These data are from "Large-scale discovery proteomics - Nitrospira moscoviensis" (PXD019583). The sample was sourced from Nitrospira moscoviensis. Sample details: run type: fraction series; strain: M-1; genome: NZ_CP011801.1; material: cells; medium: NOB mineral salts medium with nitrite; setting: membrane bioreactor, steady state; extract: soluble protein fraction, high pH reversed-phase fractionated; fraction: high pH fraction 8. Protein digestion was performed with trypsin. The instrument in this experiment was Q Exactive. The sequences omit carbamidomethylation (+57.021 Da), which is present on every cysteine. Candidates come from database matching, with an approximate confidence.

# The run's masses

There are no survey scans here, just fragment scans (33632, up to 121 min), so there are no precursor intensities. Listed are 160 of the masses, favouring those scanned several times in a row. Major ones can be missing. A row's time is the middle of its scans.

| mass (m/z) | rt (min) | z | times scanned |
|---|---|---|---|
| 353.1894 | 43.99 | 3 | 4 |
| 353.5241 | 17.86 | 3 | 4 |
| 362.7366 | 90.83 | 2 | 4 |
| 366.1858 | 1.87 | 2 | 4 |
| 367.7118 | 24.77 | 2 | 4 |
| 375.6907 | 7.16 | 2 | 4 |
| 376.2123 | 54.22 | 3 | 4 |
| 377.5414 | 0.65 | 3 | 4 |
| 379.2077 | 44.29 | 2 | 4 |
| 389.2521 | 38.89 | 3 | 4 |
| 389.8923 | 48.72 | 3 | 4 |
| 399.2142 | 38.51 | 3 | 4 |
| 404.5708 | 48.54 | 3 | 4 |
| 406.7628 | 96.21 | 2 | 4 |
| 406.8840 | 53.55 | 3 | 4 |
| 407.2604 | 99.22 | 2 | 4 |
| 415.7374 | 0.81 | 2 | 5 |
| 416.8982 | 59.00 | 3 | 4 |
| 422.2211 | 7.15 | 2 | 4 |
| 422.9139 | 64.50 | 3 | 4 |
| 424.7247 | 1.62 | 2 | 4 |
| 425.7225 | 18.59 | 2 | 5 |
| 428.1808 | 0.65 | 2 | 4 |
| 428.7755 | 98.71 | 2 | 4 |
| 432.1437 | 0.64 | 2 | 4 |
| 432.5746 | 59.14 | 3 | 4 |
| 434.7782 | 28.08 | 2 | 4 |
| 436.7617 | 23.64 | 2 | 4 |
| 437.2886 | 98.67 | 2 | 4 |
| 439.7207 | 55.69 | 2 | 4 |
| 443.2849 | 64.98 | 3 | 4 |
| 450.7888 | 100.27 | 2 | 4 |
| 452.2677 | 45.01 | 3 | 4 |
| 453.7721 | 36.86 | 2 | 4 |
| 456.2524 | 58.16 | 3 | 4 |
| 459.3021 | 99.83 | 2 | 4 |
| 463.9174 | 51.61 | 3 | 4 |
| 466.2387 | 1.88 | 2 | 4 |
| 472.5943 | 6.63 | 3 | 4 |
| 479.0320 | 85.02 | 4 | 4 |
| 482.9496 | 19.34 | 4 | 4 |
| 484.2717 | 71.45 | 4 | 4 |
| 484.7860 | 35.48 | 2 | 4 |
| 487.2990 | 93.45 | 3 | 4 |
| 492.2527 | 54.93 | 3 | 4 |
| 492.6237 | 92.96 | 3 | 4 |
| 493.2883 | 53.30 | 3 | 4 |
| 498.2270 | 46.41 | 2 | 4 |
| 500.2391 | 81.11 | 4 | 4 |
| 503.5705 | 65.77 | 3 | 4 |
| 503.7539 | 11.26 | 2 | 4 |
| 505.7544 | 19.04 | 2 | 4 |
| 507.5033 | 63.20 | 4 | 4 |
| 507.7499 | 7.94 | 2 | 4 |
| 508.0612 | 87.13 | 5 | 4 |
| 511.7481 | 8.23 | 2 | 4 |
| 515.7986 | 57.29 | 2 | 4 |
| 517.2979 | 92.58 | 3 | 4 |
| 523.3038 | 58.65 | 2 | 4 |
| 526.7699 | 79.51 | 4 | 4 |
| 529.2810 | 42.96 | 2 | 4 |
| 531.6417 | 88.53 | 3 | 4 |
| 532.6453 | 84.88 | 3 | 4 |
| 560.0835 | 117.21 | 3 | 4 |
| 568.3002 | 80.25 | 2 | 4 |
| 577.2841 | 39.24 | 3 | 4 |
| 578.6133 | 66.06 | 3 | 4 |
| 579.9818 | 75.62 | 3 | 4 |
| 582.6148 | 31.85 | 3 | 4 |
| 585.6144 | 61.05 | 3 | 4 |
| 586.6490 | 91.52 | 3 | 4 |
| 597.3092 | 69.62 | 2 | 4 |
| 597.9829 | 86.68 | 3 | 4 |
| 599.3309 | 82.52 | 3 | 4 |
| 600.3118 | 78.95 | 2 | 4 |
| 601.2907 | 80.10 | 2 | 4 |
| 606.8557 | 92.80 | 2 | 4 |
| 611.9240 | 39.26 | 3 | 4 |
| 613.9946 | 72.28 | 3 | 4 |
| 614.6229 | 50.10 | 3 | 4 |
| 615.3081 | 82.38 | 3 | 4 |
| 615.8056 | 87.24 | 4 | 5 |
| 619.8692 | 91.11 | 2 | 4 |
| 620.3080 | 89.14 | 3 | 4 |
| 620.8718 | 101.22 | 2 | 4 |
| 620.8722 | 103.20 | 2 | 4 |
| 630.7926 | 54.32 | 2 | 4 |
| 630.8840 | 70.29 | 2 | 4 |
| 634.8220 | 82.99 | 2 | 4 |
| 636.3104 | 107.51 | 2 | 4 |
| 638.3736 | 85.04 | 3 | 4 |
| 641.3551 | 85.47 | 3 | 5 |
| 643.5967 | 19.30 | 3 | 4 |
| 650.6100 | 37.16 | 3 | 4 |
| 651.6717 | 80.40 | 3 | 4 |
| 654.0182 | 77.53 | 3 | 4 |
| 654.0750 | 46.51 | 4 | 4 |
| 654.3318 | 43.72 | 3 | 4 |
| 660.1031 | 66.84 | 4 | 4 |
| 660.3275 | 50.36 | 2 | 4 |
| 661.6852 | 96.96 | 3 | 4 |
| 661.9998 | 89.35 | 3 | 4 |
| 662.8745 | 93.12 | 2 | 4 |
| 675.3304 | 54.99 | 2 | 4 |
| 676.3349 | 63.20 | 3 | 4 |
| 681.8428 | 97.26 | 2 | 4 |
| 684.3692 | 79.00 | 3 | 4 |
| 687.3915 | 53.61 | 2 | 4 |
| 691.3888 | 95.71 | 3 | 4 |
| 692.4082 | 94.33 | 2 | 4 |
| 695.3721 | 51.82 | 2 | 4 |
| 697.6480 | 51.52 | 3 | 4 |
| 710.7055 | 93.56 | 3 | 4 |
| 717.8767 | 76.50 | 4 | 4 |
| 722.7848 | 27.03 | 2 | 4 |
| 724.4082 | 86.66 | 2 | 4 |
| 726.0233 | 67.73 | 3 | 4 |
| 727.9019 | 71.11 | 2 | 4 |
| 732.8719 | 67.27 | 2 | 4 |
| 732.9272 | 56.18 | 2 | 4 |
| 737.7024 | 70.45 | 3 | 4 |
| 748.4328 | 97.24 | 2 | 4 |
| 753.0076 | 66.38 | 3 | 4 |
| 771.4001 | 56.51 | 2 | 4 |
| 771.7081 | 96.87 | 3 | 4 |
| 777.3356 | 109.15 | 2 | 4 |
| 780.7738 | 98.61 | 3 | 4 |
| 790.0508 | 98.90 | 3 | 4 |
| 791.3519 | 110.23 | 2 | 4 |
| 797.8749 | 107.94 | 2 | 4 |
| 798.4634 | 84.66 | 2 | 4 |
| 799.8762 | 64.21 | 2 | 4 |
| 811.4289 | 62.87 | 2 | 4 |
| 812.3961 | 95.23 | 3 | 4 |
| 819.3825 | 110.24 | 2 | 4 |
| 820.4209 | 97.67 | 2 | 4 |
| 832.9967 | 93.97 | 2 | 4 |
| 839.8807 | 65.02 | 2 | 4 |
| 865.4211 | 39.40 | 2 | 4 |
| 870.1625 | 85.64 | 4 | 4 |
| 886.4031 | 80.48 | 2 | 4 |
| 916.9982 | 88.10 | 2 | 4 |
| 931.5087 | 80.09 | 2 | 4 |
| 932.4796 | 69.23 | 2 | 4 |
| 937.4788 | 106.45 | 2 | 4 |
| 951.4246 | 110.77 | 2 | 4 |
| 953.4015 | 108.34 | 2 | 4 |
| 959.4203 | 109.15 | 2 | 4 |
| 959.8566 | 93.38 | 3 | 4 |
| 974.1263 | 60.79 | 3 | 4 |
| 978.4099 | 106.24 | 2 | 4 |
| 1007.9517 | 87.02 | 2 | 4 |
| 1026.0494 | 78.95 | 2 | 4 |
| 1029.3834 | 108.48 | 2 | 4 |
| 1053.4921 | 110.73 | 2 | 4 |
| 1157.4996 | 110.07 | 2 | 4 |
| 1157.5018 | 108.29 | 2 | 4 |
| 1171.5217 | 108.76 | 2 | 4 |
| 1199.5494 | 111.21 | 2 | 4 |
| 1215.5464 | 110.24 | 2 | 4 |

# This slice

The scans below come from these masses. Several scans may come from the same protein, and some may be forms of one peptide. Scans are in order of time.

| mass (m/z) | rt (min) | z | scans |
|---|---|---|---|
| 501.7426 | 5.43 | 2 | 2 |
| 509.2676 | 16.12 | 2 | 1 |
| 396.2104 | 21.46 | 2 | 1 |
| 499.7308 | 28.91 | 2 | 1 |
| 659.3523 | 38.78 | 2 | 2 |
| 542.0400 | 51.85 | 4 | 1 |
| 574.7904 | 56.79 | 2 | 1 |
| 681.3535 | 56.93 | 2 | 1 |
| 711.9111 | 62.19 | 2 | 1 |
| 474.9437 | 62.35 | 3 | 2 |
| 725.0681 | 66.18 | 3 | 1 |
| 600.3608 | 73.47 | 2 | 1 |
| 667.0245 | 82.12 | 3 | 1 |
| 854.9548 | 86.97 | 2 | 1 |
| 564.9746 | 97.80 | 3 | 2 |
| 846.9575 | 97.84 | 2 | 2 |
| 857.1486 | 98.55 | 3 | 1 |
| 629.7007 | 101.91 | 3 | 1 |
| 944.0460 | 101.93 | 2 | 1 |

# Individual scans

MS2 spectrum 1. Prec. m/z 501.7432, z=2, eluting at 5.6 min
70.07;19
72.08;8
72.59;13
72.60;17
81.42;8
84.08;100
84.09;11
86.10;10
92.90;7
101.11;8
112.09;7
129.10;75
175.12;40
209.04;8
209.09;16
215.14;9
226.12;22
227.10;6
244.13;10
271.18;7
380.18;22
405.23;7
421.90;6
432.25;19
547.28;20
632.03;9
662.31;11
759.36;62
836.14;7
Likeliest peptide: KDPDDSGIR - confident, 99%
Protein: Nuclear transport factor 2 family protein (NITMOv2_4187, A0A0K2GIX1)
Annotation: 175.12 y1 +R, 432.25 y4 +SGI, 547.28 y5 +D, 662.31 y6 +D, 759.36 y7 +P, 380.18 y7(2+), 244.13 b2 +KD, 271.18 y2-NH3, 226.12 b2-H2O, 227.10 b2-NH3, 101.11 a1, 70.07 imm(P), 84.08 imm(K-NH3), 86.10 imm(L/I), 112.09 imm(R-NH3)

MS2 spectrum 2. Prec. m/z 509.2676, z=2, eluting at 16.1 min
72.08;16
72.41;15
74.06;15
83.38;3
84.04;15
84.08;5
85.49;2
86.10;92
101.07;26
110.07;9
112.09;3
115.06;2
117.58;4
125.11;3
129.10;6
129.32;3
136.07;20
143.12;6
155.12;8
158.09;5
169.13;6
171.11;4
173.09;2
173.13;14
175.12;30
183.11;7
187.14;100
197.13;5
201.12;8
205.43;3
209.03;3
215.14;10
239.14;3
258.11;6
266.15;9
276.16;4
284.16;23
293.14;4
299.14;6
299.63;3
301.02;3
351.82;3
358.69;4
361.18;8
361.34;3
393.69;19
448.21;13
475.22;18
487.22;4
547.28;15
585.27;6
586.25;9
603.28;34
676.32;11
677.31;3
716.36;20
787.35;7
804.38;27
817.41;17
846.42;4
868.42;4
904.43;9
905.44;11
Likeliest peptide: LSTIQNADR - confident, 99%
Protein: Lipid A export ATP-binding/permease protein MsbA (msbA, A0A0K2GGG4)
Annotation: 175.12 y1 +R, 361.18 y3 +AD, 475.22 y4 +N, 603.28 y5 +Q, 716.36 y6 +I, 358.69 y6(2+), 817.41 y7 +T, 904.43 y8 +S, 201.12 b2 +LS, 158.09 y1-NH3, 585.27 y5-H2O, 586.25 y5-NH3, 293.14 y5-H2O(2+), 183.11 b2-H2O, 284.16 b3-H2O, 173.13 a2, 74.06 imm(T), 84.04 imm(Q-NH3), 86.10 imm(L/I), 101.07 imm(Q), 112.09 imm(R-NH3)
Probable co-eluting peptide: TIQEVSGER (2+), giving 215.14 b2, 448.21 y4, 547.28 y5, 676.32 y6, 804.38 y7

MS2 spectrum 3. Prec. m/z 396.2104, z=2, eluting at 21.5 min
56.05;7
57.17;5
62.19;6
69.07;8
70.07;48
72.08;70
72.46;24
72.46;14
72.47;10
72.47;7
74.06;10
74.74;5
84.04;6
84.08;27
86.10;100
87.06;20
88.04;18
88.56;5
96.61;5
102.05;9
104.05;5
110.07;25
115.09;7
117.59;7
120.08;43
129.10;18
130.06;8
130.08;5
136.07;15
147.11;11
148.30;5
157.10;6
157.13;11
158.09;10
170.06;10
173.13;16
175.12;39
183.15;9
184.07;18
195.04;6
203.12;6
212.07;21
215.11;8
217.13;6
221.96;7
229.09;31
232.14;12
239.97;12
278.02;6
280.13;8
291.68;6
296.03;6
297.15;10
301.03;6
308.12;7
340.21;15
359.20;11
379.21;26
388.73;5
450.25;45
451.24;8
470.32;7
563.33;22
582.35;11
Likeliest peptide: NNIAFGR - confident, 99%
Protein: Lipid A export ATP-binding/permease protein MsbA (msbA, A0A0K2GGG4)
Annotation: 175.12 y1 +R, 232.14 y2 +G, 379.21 y3 +F, 450.25 y4 +A, 563.33 y5 +I, 229.09 b2 +NN, 158.09 y1-NH3, 215.11 y2-NH3, 212.07 b2-NH3, 87.06 a1, 86.10 imm(L/I), 120.08 imm(F)

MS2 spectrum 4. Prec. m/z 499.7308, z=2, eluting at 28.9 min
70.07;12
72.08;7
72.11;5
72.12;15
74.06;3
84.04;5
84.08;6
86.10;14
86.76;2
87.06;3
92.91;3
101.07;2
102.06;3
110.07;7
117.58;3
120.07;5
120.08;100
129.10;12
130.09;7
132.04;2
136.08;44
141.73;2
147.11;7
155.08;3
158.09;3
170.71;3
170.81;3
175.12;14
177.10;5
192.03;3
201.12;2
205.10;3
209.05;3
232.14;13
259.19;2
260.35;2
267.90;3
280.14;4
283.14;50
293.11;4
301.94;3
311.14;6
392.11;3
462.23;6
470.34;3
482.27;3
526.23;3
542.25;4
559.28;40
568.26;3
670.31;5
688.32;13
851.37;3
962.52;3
Likeliest peptide: FYEPTEGR - confident, 99%
Protein: Lipid A export ATP-binding/permease protein MsbA (msbA, A0A0K2GGG4)
Annotation: 175.12 y1 +R, 232.14 y2 +G, 462.23 y4 +TE, 559.28 y5 +P, 280.14 y5(2+), 688.32 y6 +E, 851.37 y7 +Y, 311.14 b2 +FY, 158.09 y1-NH3, 542.25 y5-NH3, 670.31 y6-H2O, 283.14 a2, 293.11 internal YE, 70.07 imm(P), 74.06 imm(T), 84.04 imm(E-H2O), 102.06 imm(E), 120.08 imm(F), 136.08 imm(Y)

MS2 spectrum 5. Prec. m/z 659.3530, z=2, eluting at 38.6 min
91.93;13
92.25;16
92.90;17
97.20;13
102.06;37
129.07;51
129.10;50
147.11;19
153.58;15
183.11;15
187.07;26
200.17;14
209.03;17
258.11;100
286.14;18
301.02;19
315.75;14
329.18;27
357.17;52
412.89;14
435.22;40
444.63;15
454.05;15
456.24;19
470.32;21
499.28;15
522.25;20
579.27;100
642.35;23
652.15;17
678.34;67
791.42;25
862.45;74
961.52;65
Likeliest peptide: AGEVVALVGSSGSGK - confident, 99%
Protein: Lipid A export ATP-binding/permease protein MsbA (msbA, A0A0K2GGG4)
Annotation: 147.11 y1 +K, 435.22 y5, 522.25 y6 +S, 579.27 y7 +G, 678.34 y8 +V, 791.42 y9 +L, 862.45 y10 +A, 961.52 y11 +V, 129.07 b2 +AG, 258.11 b3 +E, 357.17 b4 +V, 456.24 b5 +V, 129.10 y1-H2O, 329.18 a4, 187.07 internal GE, 102.06 imm(E)

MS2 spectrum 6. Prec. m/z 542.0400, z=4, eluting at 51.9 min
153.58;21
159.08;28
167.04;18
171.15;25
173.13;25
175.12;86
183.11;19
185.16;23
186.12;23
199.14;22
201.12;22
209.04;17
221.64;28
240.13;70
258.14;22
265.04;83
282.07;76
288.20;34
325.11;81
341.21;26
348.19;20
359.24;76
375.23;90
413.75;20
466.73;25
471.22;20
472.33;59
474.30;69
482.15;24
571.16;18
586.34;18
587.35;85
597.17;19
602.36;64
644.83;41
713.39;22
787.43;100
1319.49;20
Likeliest peptide: GTVVLAGHSHTVEFQQVSLR - probable, 90%
Protein: Lipid A export ATP-binding/permease protein MsbA (msbA, A0A0K2GGG4)
Annotation: 175.12 y1 +R, 288.20 y2 +L, 375.23 y3 +S, 474.30 y4 +V, 602.36 y5 +Q, 159.08 b2 +GT, 258.14 b3 +V, 644.83 b13(2+), 713.39 y6-NH3, 240.13 b3-H2O

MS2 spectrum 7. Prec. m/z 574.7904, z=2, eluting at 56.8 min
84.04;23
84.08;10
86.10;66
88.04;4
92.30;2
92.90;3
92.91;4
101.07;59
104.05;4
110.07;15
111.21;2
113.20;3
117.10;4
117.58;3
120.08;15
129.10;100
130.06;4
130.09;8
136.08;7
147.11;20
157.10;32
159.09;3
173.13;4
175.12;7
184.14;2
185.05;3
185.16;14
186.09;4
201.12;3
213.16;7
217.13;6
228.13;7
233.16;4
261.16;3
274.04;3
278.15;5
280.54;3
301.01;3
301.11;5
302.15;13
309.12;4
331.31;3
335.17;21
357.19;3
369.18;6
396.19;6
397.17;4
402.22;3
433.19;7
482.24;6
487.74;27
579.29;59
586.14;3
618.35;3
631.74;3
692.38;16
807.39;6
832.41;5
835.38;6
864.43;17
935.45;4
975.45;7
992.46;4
Likeliest peptide: GVQGDLPFGMK - confident, 99%
Protein: Nuclear transport factor 2 family protein (NITMOv2_4187, A0A0K2GIX1)
Annotation: 147.11 y1 +K, 278.15 y2 +M, 335.17 y3 +G, 482.24 y4 +F, 579.29 y5 +P, 692.38 y6 +L, 864.43 y8 +GD, 157.10 b2 +GV, 130.09 y1-NH3, 975.45 y9-NH3, 487.74 y9-H2O(2+), 129.10 a2, 186.09 internal QG, 228.13 internal VQ, 301.11 internal QGD, 302.15 internal PFG, 433.19 internal PFGM, 84.04 imm(Q-NH3), 84.08 imm(K-NH3), 86.10 imm(L/I), 88.04 imm(D), 101.07 imm(Q), 104.05 imm(M), 120.08 imm(F)

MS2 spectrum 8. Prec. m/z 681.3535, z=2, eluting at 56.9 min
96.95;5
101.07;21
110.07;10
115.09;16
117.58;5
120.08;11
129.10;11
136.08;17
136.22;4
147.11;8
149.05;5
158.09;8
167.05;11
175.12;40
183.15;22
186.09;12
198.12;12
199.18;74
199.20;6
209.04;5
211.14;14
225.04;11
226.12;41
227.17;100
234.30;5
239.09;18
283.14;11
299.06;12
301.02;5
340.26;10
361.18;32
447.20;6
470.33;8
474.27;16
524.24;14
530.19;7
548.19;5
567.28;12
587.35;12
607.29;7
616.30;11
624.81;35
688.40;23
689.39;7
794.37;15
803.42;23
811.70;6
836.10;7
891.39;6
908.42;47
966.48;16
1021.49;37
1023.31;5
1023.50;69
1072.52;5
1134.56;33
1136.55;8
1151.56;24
Likeliest peptide: LPQGYDTIIGER - confident, 99%
Protein: Lipid A export ATP-binding/permease protein MsbA (msbA, A0A0K2GGG4)
Annotation: 175.12 y1 +R, 361.18 y3 +GE, 474.27 y4 +I, 587.35 y5 +I, 688.40 y6 +T, 803.42 y7 +D, 966.48 y8 +Y, 1023.50 y9 +G, 1151.56 y10 +Q, 624.81 y11(2+) +P, 211.14 b2 +LP, 158.09 y1-NH3, 1134.56 y10-NH3, 567.28 y10-H2O(2+), 616.30 y11-NH3(2+), 183.15 a2, 283.14 internal PQG, 101.07 imm(Q), 136.08 imm(Y)
Probable co-eluting peptide: ILIINNGVYGER (2+), giving 227.17 b2, 340.26 b3, 524.24 y4, 794.37 y7, 908.42 y8, 1021.49 y9

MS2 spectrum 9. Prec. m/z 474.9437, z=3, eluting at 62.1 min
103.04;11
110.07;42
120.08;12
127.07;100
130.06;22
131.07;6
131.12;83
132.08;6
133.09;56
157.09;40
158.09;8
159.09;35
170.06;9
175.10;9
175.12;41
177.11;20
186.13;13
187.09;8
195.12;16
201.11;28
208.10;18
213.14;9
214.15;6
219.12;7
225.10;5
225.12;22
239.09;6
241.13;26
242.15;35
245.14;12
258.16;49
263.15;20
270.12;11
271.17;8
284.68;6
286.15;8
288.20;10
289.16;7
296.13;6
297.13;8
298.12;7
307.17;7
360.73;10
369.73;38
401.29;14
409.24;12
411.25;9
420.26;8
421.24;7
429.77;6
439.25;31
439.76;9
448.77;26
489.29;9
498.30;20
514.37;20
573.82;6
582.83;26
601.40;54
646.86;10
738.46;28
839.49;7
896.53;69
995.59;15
Likeliest peptide: LQWVGTHSILLR - confident, 99%
Protein: Nuclear transport factor 2 family protein (NITMOv2_4187, A0A0K2GIX1)
Annotation: 175.12 y1 +R, 288.20 y2 +L, 401.29 y3 +L, 514.37 y4 +I, 601.40 y5 +S, 738.46 y6 +H, 369.73 y6(2+), 420.26 y7(2+) +T, 896.53 y8 +G, 448.77 y8(2+), 995.59 y9 +V, 498.30 y9(2+), 242.15 b2 +LQ, 158.09 y1-NH3, 271.17 y2-NH3, 360.73 y6-H2O(2+), 411.25 y7-H2O(2+), 439.76 y8-H2O(2+), 489.29 y9-H2O(2+), 582.83 y10-NH3(2+), 646.86 y11-NH3(2+), 225.12 b2-NH3, 214.15 a2, 225.10 internal HS, 258.16 internal WV-CO, 286.15 internal WV, 296.13 internal GTH, 110.07 imm(H), 159.09 imm(W)

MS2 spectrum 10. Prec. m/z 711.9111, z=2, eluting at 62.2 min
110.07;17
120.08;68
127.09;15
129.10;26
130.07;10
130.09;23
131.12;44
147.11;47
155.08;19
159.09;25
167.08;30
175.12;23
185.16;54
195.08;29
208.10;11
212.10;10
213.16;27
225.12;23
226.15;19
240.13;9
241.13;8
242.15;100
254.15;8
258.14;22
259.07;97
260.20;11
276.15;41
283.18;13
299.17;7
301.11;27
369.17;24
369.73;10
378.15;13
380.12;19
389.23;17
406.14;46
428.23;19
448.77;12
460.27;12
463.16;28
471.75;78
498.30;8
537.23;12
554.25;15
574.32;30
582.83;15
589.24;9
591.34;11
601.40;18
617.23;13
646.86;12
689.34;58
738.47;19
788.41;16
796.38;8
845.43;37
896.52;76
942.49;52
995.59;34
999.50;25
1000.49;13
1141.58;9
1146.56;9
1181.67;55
The same neutral mass as scan 9, at another charge and at about the same time. The peaks in common include scan 9's y1, y5, y6, y6(2+), y8, y8(2+), y9 and y9(2+).
Likeliest peptide: LQWVGTHSILLR - confident, 99%
Protein: Nuclear transport factor 2 family protein (NITMOv2_4187, A0A0K2GIX1)
Annotation: 175.12 y1 +R, 601.40 y5, 738.47 y6 +H, 369.73 y6(2+), 896.52 y8 +GT, 448.77 y8(2+), 995.59 y9 +V, 498.30 y9(2+), 1181.67 y10 +W, 591.34 y10(2+), 242.15 b2 +LQ, 428.23 b3 +W, 582.83 y10-NH3(2+), 646.86 y11-NH3(2+), 225.12 b2-NH3, 240.13 internal VGT-H2O, 258.14 internal VGT, 110.07 imm(H), 159.09 imm(W)
Probable co-eluting peptide: QM[Oxidation]FGPGVDNAIEK (2+), giving 147.11 y1, 276.15 y2, 460.27 y4, 574.32 y5, 689.34 y6, 788.41 y7, 845.43 y8, 942.49 y9, 999.50 y10

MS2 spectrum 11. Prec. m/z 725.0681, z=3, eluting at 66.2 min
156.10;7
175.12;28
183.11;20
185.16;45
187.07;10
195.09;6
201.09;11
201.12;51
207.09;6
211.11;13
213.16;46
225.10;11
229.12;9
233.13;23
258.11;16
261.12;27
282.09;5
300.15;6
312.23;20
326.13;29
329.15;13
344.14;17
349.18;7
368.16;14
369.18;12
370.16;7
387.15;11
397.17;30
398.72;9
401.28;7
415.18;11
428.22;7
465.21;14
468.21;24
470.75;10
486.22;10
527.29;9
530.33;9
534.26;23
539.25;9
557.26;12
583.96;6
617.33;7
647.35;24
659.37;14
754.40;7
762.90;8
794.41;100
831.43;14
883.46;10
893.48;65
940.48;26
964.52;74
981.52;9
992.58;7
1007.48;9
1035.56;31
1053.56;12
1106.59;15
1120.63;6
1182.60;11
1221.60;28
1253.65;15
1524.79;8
Likeliest peptide: IVVLSHGTIAEIGSHEELLR - confident, 99%
Protein: Lipid A export ATP-binding/permease protein MsbA (msbA, A0A0K2GGG4)
Annotation: 175.12 y1 +R, 401.28 y3 +LL, 530.33 y4 +E, 659.37 y5 +E, 398.72 y6(2+) +H, 883.46 y7 +S, 940.48 y8 +G, 470.75 y8(2+), 1053.56 y9 +I, 527.29 y9(2+), 1182.60 y10 +E, 1253.65 y11 +A, 1524.79 y14 +GTI, 762.90 y14(2+), 831.43 y15(2+) +H, 213.16 b2 +IV, 312.23 b3 +V, 1120.63 b11, 1035.56 y9-H2O, 754.40 y14-NH3(2+), 185.16 a2, 300.15 internal EIG
Probable co-eluting peptide: EVDAAAVFINASSR (2+), giving 229.12 b2, 344.14 b3, 349.18 y3, 415.18 b4, 486.22 b5, 534.26 y5, 557.26 b6, 647.35 y6, 794.41 y7, 893.48 y8, 964.52 y9, 1106.59 y11

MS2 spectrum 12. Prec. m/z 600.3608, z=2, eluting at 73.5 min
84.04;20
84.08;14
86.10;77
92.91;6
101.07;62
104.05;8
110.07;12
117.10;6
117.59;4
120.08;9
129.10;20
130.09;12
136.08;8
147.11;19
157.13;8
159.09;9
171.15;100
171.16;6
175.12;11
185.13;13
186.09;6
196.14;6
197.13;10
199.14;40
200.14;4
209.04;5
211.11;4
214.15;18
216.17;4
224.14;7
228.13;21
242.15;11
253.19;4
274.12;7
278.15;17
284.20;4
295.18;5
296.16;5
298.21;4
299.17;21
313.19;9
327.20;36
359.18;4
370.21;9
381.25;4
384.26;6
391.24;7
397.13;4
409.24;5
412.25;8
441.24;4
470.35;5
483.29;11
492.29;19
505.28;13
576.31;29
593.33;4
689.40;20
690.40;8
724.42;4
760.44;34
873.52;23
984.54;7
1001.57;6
Likeliest peptide: VVQLALANLMK - confident, 99%
Protein: Lipid A export ATP-binding/permease protein MsbA (msbA, A0A0K2GGG4)
Annotation: 147.11 y1 +K, 278.15 y2 +M, 391.24 y3 +L, 505.28 y4 +N, 576.31 y5 +A, 689.40 y6 +L, 760.44 y7 +A, 873.52 y8 +L, 1001.57 y9 +Q, 199.14 b2 +VV, 327.20 b3 +Q, 129.10 y1-H2O, 130.09 y1-NH3, 984.54 y9-NH3, 171.15 a2, 157.13 internal LA-CO, 185.13 internal LA, 186.09 internal AN, 200.14 internal VQ-CO, 214.15 internal QL-CO, 228.13 internal VQ, 242.15 internal QL, 298.21 internal LAL, 299.17 internal LAN, 313.19 internal QLA, 370.21 internal ALAN, 412.25 internal VQLA, 84.04 imm(Q-NH3), 84.08 imm(K-NH3), 86.10 imm(L/I), 101.07 imm(Q), 104.05 imm(M)

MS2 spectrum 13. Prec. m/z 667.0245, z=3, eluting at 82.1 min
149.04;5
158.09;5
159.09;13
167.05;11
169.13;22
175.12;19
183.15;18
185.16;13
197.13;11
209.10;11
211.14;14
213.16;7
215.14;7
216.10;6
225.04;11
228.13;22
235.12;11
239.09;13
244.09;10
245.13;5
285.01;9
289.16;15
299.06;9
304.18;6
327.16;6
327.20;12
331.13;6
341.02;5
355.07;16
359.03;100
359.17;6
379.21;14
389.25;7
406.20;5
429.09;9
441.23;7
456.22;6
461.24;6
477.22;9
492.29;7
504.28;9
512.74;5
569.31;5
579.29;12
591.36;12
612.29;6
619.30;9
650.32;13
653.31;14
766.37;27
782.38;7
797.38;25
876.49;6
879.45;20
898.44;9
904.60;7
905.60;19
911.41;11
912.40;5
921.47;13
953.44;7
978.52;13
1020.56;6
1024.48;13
Likeliest peptide: AHIGIVSQDVVLFDDTIR with an M+1 precursor - confident, 99%
Protein: Lipid A export ATP-binding/permease protein MsbA (msbA, A0A0K2GGG4)
Annotation: 175.12 y1 +R, 389.25 y3 +TI, 504.28 y4 +D, 619.30 y5 +D, 766.37 y6 +F, 879.45 y7 +L, 978.52 y8 +V, 209.10 b2 +AH, 379.21 b4 +IG, 492.29 b5 +I, 591.36 b6 +V, 921.47 b9 +SQD, 461.24 b9(2+), 158.09 y1-NH3, 304.18 b3-H2O, 331.13 internal SQD

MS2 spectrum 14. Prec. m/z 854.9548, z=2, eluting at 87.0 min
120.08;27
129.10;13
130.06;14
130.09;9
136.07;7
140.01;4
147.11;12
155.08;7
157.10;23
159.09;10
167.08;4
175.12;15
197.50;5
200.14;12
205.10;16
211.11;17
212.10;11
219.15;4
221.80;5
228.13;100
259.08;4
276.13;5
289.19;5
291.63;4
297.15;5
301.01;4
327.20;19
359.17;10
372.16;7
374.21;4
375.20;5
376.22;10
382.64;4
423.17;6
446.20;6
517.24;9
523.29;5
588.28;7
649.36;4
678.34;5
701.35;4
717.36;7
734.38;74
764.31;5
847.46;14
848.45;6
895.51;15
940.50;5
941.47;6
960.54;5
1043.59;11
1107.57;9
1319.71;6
Likeliest peptide: VQVFQM[Oxidation]LLPNFSAAK - confident, 99%
Protein: peptidylprolyl isomerase (NITMOv2_4628, A0A0K2GJH1)
Annotation: 147.11 y1 +K, 289.19 y3 +AA, 376.22 y4 +S, 523.29 y5 +F, 734.38 y7 +PN, 847.46 y8 +L, 960.54 y9 +L, 1107.57 y10 +M[Oxidation], 228.13 b2 +VQ, 327.20 b3 +V, 129.10 y1-H2O, 130.09 y1-NH3, 1043.59 y10-CH4SO, 211.11 b2-NH3, 200.14 a2, 212.10 internal PN, 276.13 internal FQ, 359.17 internal PNF, 374.21 internal M[Oxidation]LL, 375.20 internal QVF, 423.17 internal FQM[Oxidation], 446.20 internal PNFS, 588.28 internal PNFSAA, 120.08 imm(F)

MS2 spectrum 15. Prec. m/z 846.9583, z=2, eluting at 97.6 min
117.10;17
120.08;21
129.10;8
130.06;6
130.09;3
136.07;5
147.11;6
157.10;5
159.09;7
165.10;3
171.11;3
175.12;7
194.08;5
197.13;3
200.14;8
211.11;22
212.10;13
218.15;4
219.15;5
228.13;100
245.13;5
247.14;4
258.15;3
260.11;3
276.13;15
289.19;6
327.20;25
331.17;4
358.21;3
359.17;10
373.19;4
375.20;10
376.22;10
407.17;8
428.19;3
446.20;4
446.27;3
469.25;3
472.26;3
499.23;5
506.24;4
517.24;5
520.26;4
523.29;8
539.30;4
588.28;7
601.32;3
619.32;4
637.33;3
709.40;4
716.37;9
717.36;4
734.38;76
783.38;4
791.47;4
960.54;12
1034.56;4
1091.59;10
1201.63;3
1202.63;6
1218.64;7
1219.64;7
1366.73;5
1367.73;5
Relative to scan 14, this peptide measures about 15.99 Da lighter. Recurring here: scan 14's b2, b3, y1, y3, y4, y5, y7 and y9. Moved by the same mass: scan 14's y10 to 1091.59.
Likeliest peptide: VQVFQMLLPNFSAAK - confident, 99%
Protein: peptidylprolyl isomerase (NITMOv2_4628, A0A0K2GJH1)
Annotation: 147.11 y1 +K, 218.15 y2 +A, 289.19 y3 +A, 376.22 y4 +S, 523.29 y5 +F, 637.33 y6 +N, 734.38 y7 +P, 960.54 y9 +LL, 1091.59 y10 +M, 1219.64 y11 +Q, 228.13 b2 +VQ, 327.20 b3 +V, 129.10 y1-H2O, 130.09 y1-NH3, 619.32 y6-H2O, 716.37 y7-H2O, 1201.63 y11-H2O, 601.32 y11-H2O(2+), 211.11 b2-NH3, 200.14 a2, 212.10 internal PN, 219.15 internal VF-CO, 245.13 internal ML, 247.14 internal VF, 260.11 internal QM, 276.13 internal FQ, 358.21 internal MLL, 359.17 internal PNF, 373.19 internal QML, 375.20 internal QVF, 407.17 internal FQM, 446.20 internal PNFS, 472.26 internal LPNF, 506.24 internal VFQM, 517.24 internal PNFSA, 520.26 internal FQML, 588.28 internal PNFSAA, 120.08 imm(F)
Probable co-eluting peptide: RIPGDAVPLDWTPNTDGYLGILR (3+), giving 175.12 y1, 709.40 b7, 791.47 y7, 1034.56 b10, 1218.64 y11

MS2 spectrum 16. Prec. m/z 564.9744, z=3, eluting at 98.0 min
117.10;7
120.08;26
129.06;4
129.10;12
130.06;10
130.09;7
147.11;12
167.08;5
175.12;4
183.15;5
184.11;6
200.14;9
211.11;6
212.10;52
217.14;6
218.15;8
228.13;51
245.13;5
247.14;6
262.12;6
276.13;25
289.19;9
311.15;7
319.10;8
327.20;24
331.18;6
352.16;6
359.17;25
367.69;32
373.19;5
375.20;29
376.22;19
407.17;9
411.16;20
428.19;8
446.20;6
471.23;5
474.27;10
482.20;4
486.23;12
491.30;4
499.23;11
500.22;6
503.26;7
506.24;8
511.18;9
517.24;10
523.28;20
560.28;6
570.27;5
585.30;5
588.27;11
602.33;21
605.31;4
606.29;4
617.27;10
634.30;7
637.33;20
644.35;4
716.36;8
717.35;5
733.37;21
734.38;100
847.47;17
The same neutral mass as scan 15, at another charge and at about the same time. The peaks in common include scan 15's b3, y1, y2, y3, y4, y5, y6 and y7.
Likeliest peptide: VQVFQMLLPNFSAAK - confident, 99%
Protein: peptidylprolyl isomerase (NITMOv2_4628, A0A0K2GJH1)
Annotation: 147.11 y1 +K, 218.15 y2 +A, 289.19 y3 +A, 376.22 y4 +S, 523.28 y5 +F, 637.33 y6 +N, 734.38 y7 +P, 367.69 y7(2+), 847.47 y8 +L, 228.13 b2 +VQ, 327.20 b3 +V, 474.27 b4 +F, 602.33 b5 +Q, 733.37 b6 +M, 129.10 y1-H2O, 130.09 y1-NH3, 717.35 y7-NH3, 211.11 b2-NH3, 585.30 b5-NH3, 200.14 a2, 184.11 internal PN-CO, 212.10 internal PN, 217.14 internal ML-CO, 245.13 internal ML, 247.14 internal VF, 262.12 internal NF, 276.13 internal FQ, 359.17 internal PNF, 373.19 internal QML, 375.20 internal QVF, 407.17 internal FQM, 446.20 internal PNFS, 503.26 internal QVFQ, 506.24 internal VFQM, 517.24 internal PNFSA, 588.27 internal PNFSAA, 120.08 imm(F)

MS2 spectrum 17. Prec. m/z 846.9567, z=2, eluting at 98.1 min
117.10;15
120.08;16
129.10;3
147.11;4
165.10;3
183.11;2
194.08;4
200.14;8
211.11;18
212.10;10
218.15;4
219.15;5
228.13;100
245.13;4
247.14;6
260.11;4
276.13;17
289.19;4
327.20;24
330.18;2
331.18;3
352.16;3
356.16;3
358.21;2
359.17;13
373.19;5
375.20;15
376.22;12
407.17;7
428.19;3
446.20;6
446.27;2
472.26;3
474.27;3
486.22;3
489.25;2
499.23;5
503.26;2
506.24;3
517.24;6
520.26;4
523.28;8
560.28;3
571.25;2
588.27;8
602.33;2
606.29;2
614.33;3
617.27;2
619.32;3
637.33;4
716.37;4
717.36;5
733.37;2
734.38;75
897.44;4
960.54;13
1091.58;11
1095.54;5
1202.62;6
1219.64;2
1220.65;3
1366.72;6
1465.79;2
Same neutral mass as scan 16, in a different charge state and at about the same time. The peaks in common include scan 16's b6, y1, y2, y3, y4, y5, y6 and y7.
Likeliest peptide: VQVFQMLLPNFSAAK - confident, 99%
Protein: peptidylprolyl isomerase (NITMOv2_4628, A0A0K2GJH1)
Annotation: 147.11 y1 +K, 218.15 y2 +A, 289.19 y3 +A, 376.22 y4 +S, 523.28 y5 +F, 637.33 y6 +N, 734.38 y7 +P, 960.54 y9 +LL, 1091.58 y10 +M, 1219.64 y11 +Q, 1366.72 y12 +F, 1465.79 y13 +V, 228.13 b2 +VQ, 327.20 b3 +V, 474.27 b4 +F, 602.33 b5 +Q, 733.37 b6 +M, 129.10 y1-H2O, 716.37 y7-H2O, 717.36 y7-NH3, 1202.62 y11-NH3, 211.11 b2-NH3, 200.14 a2, 446.27 a4, 212.10 internal PN, 219.15 internal VF-CO, 245.13 internal ML, 247.14 internal VF, 260.11 internal QM, 276.13 internal FQ, 358.21 internal MLL, 359.17 internal PNF, 373.19 internal QML, 375.20 internal QVF, 407.17 internal FQM, 446.20 internal PNFS, 472.26 internal LPNF, 503.26 internal QVFQ, 506.24 internal VFQM, 517.24 internal PNFSA, 520.26 internal FQML, 588.27 internal PNFSAA, 120.08 imm(F), 1220.65 y11 isotope

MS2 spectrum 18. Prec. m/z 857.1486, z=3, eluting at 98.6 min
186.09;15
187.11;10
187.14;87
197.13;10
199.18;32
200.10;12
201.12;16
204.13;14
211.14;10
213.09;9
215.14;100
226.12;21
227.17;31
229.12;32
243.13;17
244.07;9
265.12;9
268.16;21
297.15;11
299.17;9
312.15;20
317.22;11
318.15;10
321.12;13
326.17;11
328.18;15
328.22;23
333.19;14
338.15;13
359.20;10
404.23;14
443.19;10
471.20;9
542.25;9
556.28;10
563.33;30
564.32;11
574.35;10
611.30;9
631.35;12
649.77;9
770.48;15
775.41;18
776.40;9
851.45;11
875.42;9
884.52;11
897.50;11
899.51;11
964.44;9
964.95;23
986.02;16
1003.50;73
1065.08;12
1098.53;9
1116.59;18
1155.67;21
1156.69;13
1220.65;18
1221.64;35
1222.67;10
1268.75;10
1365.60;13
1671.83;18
Likeliest peptide: DLVIPEVDAVIHQLKPGMVSAPIK - probable, 90%
Protein: peptidylprolyl isomerase (NITMOv2_4628, A0A0K2GJH1)
Annotation: 899.51 y9, 1268.75 y12 +QLK, 1065.08 y20(2+), 229.12 b2 +DL, 328.18 b3 +V, 884.52 b16(2+), 201.12 a2
Probable co-eluting peptide: ATLEIAAQVPDVMIIPMPDYRPK (3+), giving 563.33 y4, 775.41 y6, 1003.50 y8, 1116.59 y9

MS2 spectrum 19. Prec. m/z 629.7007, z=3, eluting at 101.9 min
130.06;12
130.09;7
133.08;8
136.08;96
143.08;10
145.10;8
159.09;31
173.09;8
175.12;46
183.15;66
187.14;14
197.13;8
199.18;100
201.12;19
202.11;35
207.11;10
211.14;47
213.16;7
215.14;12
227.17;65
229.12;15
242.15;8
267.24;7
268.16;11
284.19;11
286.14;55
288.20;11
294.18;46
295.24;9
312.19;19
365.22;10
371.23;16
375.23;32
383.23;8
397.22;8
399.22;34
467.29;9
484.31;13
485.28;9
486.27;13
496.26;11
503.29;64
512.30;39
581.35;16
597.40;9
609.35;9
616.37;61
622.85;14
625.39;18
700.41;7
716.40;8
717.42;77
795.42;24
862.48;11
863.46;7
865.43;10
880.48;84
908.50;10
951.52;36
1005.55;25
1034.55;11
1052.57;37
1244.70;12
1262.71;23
Likeliest peptide: ILLDGLPLTAYTLQSLR - confident, 99%
Protein: Lipid A export ATP-binding/permease protein MsbA (msbA, A0A0K2GGG4)
Annotation: 175.12 y1 +R, 288.20 y2 +L, 375.23 y3 +S, 503.29 y4 +Q, 616.37 y5 +L, 717.42 y6 +T, 880.48 y7 +Y, 951.52 y8 +A, 1052.57 y9 +T, 1262.71 y11 +PL, 227.17 b2 +IL, 512.30 b5 +LDG, 625.39 b6 +L, 485.28 y4-H2O, 486.27 y4-NH3, 862.48 y7-H2O, 863.46 y7-NH3, 1034.55 y9-H2O, 1244.70 y11-H2O, 622.85 y11-H2O(2+), 199.18 a2, 484.31 a5, 597.40 a6, 145.10 internal TA-CO, 173.09 internal TA, 183.15 internal LP-CO, 187.14 internal LT-CO, 197.13 internal LT-H2O, 201.12 internal SL, 211.14 internal LP, 215.14 internal LT, 229.12 internal LD, 242.15 internal LQ, 268.16 internal GLP, 286.14 internal LDG, 294.18 internal PLT-H2O, 312.19 internal PLT, 383.23 internal PLTA, 399.22 internal LLDG, 136.08 imm(Y)

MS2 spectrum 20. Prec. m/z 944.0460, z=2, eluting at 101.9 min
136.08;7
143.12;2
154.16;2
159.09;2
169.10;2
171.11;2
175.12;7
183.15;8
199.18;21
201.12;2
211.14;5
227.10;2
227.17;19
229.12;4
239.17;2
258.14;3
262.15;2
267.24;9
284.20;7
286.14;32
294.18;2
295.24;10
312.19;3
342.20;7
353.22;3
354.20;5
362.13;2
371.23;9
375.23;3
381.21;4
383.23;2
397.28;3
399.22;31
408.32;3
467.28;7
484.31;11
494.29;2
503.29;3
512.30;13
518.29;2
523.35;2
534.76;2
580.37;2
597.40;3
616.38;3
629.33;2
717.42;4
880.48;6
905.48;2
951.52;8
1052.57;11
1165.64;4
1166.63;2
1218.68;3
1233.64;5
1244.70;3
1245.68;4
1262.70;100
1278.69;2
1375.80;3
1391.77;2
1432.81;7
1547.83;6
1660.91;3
The same neutral mass as scan 19, at another charge and at about the same time. The peaks in common include that scan's y3, y4, y5, y6, y7, y8, y9 and y11.
Likeliest peptide: ILLDGLPLTAYTLQSLR - confident, 99%
Protein: Lipid A export ATP-binding/permease protein MsbA (msbA, A0A0K2GGG4)
Annotation: 175.12 y1 +R, 375.23 y3 +SL, 503.29 y4 +Q, 616.38 y5 +L, 717.42 y6 +T, 880.48 y7 +Y, 951.52 y8 +A, 1052.57 y9 +T, 1165.64 y10 +L, 1262.70 y11 +P, 1375.80 y12 +L, 1432.81 y13 +G, 1547.83 y14 +D, 1660.91 y15 +L, 227.17 b2 +IL, 512.30 b5 +LDG, 1244.70 y11-H2O, 1245.68 y11-NH3, 494.29 b5-H2O, 199.18 a2, 484.31 a5, 143.12 internal GL-CO, 171.11 internal GL, 183.15 internal LP-CO, 201.12 internal SL, 211.14 internal LP, 229.12 internal LD, 286.14 internal LDG, 294.18 internal PLT-H2O, 312.19 internal PLT, 342.20 internal LLD, 399.22 internal LLDG, 136.08 imm(Y)

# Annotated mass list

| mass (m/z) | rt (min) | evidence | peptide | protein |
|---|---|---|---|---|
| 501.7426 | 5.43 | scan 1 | KDPDDSGIR | Nuclear transport factor 2 family protein (A0A0K2GIX1) |
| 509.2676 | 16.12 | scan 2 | LSTIQNADR | msbA |
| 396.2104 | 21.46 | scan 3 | NNIAFGR | msbA |
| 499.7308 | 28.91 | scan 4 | FYEPTEGR | msbA |
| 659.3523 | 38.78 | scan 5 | AGEVVALVGSSGSGK | msbA |
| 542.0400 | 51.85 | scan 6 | GTVVLAGHSHTVEFQQVSLR | msbA |
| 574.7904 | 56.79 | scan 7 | GVQGDLPFGMK | Nuclear transport factor 2 family protein (A0A0K2GIX1) |
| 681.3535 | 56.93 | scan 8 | LPQGYDTIIGER | msbA |
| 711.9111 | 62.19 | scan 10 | LQWVGTHSILLR | Nuclear transport factor 2 family protein (A0A0K2GIX1) |
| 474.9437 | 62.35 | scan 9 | LQWVGTHSILLR | Nuclear transport factor 2 family protein (A0A0K2GIX1) |
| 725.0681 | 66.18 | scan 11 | IVVLSHGTIAEIGSHEELLR | msbA |
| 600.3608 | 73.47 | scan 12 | VVQLALANLMK | msbA |
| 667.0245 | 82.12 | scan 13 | AHIGIVSQDVVLFDDTIR with an M+1 precursor | msbA |
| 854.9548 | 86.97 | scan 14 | VQVFQM[Oxidation]LLPNFSAAK | peptidylprolyl isomerase (A0A0K2GJH1) |
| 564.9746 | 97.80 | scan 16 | VQVFQMLLPNFSAAK | peptidylprolyl isomerase (A0A0K2GJH1) |
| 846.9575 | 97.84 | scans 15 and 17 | VQVFQMLLPNFSAAK | peptidylprolyl isomerase (A0A0K2GJH1) |
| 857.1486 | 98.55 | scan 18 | DLVIPEVDAVIHQLKPGMVSAPIK | peptidylprolyl isomerase (A0A0K2GJH1) |
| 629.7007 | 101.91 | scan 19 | ILLDGLPLTAYTLQSLR | msbA |
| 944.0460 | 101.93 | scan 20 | ILLDGLPLTAYTLQSLR | msbA |

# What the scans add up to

- Scans 1, 7, 9 and 10: 3 peptides of Nuclear transport factor 2 family protein (NITMOv2_4187, A0A0K2GIX1). These scans cover residues 119-127 and 134-156 of its 172 residues.
- Scans 2, 3, 4, 5, 6, 8, 11, 12, 13, 19 and 20: 10 peptides of Lipid A export ATP-binding/permease protein MsbA (msbA, A0A0K2GGG4). These scans cover residues 327-346, 364-378, 388-437, 461-472, 513-523 and 534-562 of its 581 residues.
- Scans 14, 15, 16, 17 and 18: 2 peptides of peptidylprolyl isomerase (NITMOv2_4628, A0A0K2GJH1). These scans cover residues 147-161 and 199-222 of its 292 residues.